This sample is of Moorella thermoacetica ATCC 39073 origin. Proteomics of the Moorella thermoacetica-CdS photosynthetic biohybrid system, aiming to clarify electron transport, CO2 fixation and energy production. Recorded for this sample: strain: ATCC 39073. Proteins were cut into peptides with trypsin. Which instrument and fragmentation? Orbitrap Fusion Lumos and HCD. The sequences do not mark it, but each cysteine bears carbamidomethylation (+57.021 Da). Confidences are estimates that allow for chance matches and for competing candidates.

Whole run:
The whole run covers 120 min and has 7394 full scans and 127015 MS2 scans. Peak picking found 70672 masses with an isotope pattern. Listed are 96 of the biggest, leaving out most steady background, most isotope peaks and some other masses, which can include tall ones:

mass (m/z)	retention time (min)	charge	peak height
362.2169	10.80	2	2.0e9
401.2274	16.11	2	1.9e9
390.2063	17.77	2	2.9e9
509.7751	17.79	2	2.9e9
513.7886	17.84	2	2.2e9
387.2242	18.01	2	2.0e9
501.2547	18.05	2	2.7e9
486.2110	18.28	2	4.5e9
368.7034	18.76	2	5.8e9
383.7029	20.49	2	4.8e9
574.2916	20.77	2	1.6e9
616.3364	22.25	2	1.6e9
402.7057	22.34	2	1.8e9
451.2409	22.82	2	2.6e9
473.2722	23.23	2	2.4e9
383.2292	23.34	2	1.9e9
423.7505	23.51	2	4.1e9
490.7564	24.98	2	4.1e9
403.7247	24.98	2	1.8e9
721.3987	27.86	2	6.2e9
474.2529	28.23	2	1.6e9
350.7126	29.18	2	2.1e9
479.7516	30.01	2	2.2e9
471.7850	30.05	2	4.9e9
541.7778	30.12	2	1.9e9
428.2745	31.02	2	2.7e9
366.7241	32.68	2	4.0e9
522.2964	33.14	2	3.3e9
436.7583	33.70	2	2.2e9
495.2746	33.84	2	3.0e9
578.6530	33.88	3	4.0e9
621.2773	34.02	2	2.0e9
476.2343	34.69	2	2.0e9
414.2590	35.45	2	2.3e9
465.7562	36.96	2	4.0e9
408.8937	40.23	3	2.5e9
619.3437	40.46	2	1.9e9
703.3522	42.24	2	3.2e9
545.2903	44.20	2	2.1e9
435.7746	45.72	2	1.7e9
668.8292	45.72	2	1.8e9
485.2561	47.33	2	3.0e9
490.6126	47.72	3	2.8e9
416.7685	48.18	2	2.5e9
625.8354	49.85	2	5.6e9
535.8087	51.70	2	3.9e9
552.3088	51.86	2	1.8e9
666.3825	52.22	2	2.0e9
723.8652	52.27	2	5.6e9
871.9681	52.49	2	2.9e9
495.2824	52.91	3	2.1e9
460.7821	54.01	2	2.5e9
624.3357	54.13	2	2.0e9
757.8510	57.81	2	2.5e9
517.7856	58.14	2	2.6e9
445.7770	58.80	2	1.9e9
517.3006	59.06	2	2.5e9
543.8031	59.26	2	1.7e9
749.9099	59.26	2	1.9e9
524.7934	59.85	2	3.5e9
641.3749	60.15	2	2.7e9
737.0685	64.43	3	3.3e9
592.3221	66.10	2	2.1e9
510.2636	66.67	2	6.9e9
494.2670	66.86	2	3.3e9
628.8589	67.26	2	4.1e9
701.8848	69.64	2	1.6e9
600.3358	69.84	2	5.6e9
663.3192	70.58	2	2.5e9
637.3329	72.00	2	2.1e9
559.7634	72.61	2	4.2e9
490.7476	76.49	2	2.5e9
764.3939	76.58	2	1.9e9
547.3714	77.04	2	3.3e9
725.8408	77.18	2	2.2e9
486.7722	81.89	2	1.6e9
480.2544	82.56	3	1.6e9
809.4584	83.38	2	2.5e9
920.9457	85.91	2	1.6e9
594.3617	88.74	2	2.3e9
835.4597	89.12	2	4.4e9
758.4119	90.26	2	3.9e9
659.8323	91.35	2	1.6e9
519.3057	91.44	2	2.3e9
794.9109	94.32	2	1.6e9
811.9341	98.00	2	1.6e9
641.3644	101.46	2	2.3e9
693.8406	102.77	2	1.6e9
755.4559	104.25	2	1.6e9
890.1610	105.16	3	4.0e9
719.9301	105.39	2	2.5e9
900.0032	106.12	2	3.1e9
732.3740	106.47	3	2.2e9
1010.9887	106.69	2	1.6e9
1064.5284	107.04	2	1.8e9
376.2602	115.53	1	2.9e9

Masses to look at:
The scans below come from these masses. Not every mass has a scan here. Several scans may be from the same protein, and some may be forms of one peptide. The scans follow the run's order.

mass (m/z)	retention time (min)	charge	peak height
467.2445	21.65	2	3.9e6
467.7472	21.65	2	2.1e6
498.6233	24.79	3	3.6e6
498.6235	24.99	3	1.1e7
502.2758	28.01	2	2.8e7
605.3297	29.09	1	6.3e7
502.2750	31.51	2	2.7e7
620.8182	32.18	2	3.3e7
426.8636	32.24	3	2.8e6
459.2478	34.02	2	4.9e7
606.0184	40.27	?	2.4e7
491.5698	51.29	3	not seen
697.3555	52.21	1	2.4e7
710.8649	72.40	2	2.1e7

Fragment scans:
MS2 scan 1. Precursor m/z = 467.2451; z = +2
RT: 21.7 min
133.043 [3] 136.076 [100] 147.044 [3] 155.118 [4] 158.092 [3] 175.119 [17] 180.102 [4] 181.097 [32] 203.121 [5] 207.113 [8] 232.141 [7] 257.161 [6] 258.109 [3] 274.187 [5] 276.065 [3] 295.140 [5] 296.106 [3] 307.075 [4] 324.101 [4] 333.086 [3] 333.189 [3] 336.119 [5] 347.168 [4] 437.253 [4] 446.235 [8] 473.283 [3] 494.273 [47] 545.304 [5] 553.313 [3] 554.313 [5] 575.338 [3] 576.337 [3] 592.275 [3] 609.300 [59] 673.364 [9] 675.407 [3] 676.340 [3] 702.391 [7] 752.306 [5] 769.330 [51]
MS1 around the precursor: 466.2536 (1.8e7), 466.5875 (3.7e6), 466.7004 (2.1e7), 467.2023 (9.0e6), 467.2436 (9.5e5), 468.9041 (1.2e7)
First choice: LM[Oxidation]AELAGGR
Posterior probability: 0.90
Matched peaks: 158.092 y1-17; 175.119 y1; 232.141 y2; 473.283 y5; 673.364 y7
Looks chimeric with: YCDGYVR, 2+, precursor 466.70. Ions: 274.187 y2; 324.101 b2; 437.253 y3; 494.273 y4; 609.300 y5; 769.330 y6

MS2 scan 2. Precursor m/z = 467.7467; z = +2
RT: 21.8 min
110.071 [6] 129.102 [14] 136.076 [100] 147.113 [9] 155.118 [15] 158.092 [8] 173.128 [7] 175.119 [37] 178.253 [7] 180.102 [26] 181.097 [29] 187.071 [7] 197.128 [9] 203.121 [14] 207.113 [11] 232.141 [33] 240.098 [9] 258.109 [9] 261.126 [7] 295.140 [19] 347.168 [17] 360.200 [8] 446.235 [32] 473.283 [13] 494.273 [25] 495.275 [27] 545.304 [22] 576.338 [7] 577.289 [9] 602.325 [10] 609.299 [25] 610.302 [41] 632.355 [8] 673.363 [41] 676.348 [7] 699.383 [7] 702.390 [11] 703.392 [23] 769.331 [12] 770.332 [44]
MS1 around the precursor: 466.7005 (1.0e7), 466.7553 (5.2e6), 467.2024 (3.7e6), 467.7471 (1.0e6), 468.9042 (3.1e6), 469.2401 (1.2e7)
First choice: LM[Oxidation]AELAGGR as its M+1 isotope
Posterior probability: 0.99
Matched peaks: 158.092 y1-17; 175.119 y1; 197.128 b2-64; 232.141 y2; 261.126 b2; 360.200 y4; 473.283 y5; 602.325 y6; 673.363 y7

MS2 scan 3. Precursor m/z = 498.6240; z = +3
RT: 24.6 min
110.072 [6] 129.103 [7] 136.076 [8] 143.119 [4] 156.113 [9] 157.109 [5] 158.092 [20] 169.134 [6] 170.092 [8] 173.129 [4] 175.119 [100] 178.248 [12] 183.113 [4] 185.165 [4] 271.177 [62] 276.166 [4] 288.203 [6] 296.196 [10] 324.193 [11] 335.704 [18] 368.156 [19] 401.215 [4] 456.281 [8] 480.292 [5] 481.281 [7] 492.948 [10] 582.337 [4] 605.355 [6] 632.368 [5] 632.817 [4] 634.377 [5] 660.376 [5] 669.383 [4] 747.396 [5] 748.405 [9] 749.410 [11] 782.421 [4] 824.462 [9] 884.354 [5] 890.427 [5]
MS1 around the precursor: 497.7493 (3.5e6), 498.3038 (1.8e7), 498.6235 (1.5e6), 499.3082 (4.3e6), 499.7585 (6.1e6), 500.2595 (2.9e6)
First choice: RQPVTIELRPER
Posterior probability: 0.99
Matched peaks: 157.109 y1-18; 158.092 y1-17; 175.119 y1; 335.704 y5^2; 401.215 y3; 492.948 prec-17^3; 582.337 b5; 605.355 y10^2; 660.376 b11^2; 669.383 y11^2; 782.421 y6-17; 824.462 b7

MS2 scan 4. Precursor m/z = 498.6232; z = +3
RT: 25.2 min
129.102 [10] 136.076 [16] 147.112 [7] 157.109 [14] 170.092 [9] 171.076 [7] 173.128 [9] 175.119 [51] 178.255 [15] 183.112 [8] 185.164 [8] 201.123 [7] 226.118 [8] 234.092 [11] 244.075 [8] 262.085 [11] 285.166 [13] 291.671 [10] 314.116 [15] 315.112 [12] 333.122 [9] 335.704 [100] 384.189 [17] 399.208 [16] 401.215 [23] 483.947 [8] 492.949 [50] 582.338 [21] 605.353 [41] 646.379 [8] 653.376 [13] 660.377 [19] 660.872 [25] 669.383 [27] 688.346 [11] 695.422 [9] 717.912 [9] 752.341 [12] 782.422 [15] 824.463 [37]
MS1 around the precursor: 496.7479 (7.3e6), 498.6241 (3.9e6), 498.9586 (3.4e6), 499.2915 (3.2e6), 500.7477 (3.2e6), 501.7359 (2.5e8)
Same precursor as scan 3. Shared peaks include that scan's b5, b7, b11^2, y1, y3, y5^2, y10^2 and y11^2.
First choice: RQPVTIELRPER
Posterior probability: 0.99
Matched peaks: 157.109 y1-18; 173.128 VT-28 internal; 175.119 y1; 183.112 VT-18 internal; 201.123 VT internal; 226.118 QP internal; 285.166 b2; 291.671 b5^2; 335.704 y5^2; 384.189 y3-17; 401.215 y3; 492.949 prec-17^3; 582.338 b5; 605.353 y10^2; 653.376 y5-17; 660.377 b11^2; 660.872 y11-17^2; 669.383 y11^2; 695.422 b6; 782.422 y6-17; 824.463 b7

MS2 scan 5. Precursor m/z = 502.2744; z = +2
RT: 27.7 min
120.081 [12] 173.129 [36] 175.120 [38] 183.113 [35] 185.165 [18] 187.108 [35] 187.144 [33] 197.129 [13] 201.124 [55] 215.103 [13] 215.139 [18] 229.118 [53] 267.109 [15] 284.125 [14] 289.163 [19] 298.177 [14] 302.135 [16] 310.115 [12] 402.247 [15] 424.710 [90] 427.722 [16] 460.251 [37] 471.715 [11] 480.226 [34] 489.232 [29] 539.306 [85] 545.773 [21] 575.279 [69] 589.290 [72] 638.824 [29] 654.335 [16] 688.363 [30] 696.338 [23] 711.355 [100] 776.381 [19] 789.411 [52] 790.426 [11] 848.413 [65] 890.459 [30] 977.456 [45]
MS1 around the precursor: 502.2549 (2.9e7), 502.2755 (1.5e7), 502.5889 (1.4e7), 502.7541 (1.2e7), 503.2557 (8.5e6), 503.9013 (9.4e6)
First choice: ITTLDGVER
Posterior probability: 0.99
Matched peaks: 175.120 y1; 187.144 a2; 197.129 b2-18; 215.139 b2; 298.177 b3-18; 460.251 y4; 575.279 y5; 688.363 y6; 789.411 y7; 890.459 y8
Looks chimeric with: LDVSIEHGDHINR, 3+, precursor 502.25. Ions: 229.118 b2; 289.163 y2; 402.247 y3; 539.306 y4; 654.335 y5; 711.355 y6; 848.413 y7; 977.456 y8

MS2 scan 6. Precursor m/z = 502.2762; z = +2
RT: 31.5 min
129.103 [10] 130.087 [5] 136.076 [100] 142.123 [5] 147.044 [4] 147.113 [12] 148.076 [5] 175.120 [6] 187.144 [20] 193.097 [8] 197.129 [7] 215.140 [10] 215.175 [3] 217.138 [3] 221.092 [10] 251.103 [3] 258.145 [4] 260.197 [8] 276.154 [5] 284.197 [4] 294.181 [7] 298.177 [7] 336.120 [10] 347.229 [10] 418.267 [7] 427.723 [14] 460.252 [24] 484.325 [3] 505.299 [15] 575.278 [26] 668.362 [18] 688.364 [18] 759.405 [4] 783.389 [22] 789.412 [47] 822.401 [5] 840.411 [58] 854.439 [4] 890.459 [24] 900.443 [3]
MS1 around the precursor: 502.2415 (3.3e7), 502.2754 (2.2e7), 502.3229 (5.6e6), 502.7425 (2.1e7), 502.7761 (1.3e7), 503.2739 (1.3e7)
Same precursor as scan 5, but 4 min later. Shared peaks include that scan's b2, y1, y4, y5, y6, y7 and y8.
First choice: ITTLDGVER
Posterior probability: 0.99
Matched peaks: 175.120 y1; 187.144 a2; 197.129 b2-18; 215.140 b2; 298.177 b3-18; 460.252 y4; 575.278 y5; 688.364 y6; 789.412 y7; 890.459 y8

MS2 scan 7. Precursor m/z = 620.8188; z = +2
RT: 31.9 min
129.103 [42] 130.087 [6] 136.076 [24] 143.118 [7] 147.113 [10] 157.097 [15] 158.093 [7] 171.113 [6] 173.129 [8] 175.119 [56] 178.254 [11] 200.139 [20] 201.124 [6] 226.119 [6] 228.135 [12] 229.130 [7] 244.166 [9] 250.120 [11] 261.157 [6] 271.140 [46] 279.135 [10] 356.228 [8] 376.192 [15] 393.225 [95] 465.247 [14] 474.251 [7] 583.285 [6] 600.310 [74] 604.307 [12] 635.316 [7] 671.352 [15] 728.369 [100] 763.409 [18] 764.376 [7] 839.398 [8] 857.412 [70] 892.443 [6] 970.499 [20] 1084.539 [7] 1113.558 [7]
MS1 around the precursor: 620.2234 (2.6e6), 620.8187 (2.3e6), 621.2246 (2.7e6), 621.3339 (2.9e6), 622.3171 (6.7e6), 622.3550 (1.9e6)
First choice: GVNLEGAPAAADR
Posterior probability: 0.99
Matched peaks: 129.103 a2; 157.097 b2; 158.093 y1-17; 175.119 y1; 200.139 NL-28 internal; 226.119 GAP internal; 228.135 NL internal; 271.140 b3; 583.285 y6-17; 600.310 y6; 671.352 y7; 728.369 y8; 839.398 y9-18; 857.412 y9; 970.499 y10; 1084.539 y11

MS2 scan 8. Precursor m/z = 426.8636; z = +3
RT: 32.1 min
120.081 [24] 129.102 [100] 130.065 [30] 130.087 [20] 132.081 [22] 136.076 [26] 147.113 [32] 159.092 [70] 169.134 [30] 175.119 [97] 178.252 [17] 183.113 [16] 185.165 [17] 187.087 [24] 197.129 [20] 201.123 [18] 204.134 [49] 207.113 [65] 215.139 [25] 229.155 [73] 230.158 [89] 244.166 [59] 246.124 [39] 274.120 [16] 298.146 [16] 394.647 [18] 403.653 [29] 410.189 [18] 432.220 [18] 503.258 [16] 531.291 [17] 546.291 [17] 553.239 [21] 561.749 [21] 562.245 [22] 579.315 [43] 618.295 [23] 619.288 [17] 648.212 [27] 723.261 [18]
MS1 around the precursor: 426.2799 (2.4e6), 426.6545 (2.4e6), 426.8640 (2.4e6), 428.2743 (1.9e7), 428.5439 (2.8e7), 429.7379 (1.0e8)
First choice: GVNLEGAPAAADR with a calcium ion in place of two protons (+37.947 Da) (unlocalised)
Posterior probability: 0.40
Matched peaks: 129.102 a2; 175.119 y1; 432.220 y4; 503.258 y5; 553.239 y11-17^2; 561.749 y11^2; 562.245 y11^2 isotope

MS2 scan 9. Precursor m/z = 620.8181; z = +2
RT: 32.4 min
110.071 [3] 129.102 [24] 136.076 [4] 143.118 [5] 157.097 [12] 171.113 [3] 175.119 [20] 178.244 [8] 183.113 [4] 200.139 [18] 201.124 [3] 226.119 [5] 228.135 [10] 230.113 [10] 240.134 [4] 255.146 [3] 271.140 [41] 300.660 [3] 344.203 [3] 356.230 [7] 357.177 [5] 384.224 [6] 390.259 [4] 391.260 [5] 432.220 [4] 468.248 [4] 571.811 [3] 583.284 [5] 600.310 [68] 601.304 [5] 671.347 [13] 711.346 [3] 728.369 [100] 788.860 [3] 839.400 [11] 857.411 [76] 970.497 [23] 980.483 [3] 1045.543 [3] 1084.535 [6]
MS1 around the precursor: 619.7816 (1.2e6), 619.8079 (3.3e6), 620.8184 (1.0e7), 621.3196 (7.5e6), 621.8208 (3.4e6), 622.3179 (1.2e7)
The same precursor as scan 7 and at about the same time. The peaks in common include that scan's b3, y1, y6, y7, y8, y9, y10 and y11.
First choice: GVNLEGAPAAADR
Posterior probability: 0.99
Matched peaks: 129.102 a2; 157.097 b2; 175.119 y1; 200.139 NL-28 internal; 226.119 GAP internal; 228.135 NL internal; 240.134 APA internal; 271.140 b3; 300.660 y6^2; 356.230 a4; 357.177 NLE internal; 384.224 b4; 432.220 y4; 583.284 y6-17; 600.310 y6; 671.347 y7; 711.346 y8-17; 728.369 y8; 839.400 y9-18; 857.411 y9; 970.497 y10; 1084.535 y11

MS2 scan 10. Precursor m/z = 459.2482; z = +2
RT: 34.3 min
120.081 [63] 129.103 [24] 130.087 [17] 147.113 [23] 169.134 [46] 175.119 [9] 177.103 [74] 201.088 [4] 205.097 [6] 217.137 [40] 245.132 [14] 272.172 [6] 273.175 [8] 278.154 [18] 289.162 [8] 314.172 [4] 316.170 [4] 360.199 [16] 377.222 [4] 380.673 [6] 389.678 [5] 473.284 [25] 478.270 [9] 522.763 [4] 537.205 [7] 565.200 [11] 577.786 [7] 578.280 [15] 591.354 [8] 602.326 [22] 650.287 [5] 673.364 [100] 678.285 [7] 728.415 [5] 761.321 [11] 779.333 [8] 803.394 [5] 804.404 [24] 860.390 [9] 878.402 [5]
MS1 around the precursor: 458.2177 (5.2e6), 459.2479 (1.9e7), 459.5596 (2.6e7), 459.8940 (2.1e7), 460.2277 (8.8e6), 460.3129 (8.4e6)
Relative to scan 1, this peptide measures about 15.99 Da lighter. Shared peaks include scan 1's y1, y5 and y7.
First choice: LMAELAGGR
Posterior probability: 0.99
Matched peaks: 175.119 y1; 217.137 a2; 245.132 b2; 289.162 y3; 314.172 AEL internal; 316.170 b3; 360.199 y4; 473.284 y5; 602.326 y6; 673.364 y7; 804.404 y8
Looks chimeric with: GFQDNSHLTVMK, 3+, precursor 459.56. Ions: 147.113 y1; 205.097 b2; 278.154 y2; 377.222 y3; 478.270 y4; 591.354 y5; 728.415 y6

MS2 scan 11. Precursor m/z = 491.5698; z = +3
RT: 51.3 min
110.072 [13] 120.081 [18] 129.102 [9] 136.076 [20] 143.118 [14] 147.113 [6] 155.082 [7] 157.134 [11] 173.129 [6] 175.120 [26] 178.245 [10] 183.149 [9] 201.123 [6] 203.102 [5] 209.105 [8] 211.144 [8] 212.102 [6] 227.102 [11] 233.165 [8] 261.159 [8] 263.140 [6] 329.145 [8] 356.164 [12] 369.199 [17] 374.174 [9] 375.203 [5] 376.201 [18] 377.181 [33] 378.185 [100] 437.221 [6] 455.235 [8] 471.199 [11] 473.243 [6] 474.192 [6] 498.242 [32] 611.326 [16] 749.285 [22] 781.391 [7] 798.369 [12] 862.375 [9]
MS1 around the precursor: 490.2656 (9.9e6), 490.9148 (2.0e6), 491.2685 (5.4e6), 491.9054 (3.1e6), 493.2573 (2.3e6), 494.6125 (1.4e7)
First choice: HAFDYDLLEGHR
Posterior probability: 0.99
Matched peaks: 110.072 immonium H; 120.081 immonium F; 136.076 immonium Y; 175.120 y1; 209.105 b2; 369.199 y3; 471.199 b4; 498.242 y4; 611.326 y5; 749.285 b6; 862.375 b7

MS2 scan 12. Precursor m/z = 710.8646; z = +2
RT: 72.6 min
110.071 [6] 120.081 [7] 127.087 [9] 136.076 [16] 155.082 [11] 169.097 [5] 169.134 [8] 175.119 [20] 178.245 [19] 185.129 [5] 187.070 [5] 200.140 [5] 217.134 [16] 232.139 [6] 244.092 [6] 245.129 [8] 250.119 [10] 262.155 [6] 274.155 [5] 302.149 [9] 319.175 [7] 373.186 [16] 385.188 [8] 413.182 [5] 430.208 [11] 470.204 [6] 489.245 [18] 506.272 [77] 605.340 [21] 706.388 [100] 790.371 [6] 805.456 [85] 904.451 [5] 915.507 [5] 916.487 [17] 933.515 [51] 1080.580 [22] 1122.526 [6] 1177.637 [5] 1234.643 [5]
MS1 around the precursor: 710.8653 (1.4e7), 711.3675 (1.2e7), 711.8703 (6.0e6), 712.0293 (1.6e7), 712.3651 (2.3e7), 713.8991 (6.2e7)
First choice: GEGPFQVTVPAYR
Posterior probability: 0.99
Matched peaks: 120.081 immonium F; 127.087 GP-28 internal; 136.076 immonium Y; 155.082 GP internal; 169.097 PA internal; 175.119 y1; 187.070 b2; 217.134 PF-28 internal; 244.092 b3; 245.129 PF internal; 302.149 GPF internal; 373.186 PFQ internal; 430.208 GPFQ internal; 470.204 b5-18; 489.245 y4-17; 506.272 y4; 605.340 y5; 706.388 y6; 805.456 y7; 915.507 y8-18; 916.487 y8-17; 933.515 y8; 1080.580 y9; 1177.637 y10

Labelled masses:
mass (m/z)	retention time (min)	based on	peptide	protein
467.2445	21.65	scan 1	LM[Oxidation]AELAGGR	pheT
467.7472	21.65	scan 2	LM[Oxidation]AELAGGR as its M+1 isotope	pheT
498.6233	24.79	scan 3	RQPVTIELRPER	pheT
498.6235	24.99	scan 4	RQPVTIELRPER	pheT
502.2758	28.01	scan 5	ITTLDGVER	pheT
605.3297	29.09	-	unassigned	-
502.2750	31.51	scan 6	ITTLDGVER	pheT
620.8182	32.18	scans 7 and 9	GVNLEGAPAAADR	pheT
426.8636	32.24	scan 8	GVNLEGAPAAADR + a calcium ion in place of two protons (+37.947 Da) (site open) (only a guess)	pheT, if the peptide is right
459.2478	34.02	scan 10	LMAELAGGR	pheT
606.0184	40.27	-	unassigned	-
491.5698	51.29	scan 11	HAFDYDLLEGHR	pheT
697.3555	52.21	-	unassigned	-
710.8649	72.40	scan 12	GEGPFQVTVPAYR	pheT

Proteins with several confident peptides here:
- Scans 1, 2, 3, 4, 5, 6, 7, 9, 10, 11 and 12: 6 peptides of Phenylalanine--tRNA ligase beta subunit (pheT, Q2RHN8). These scans cover residues 270-281, 293-301, 369-381, 385-393, 406-417 and 444-456 of its 803 residues. Scan 8 may belong here too.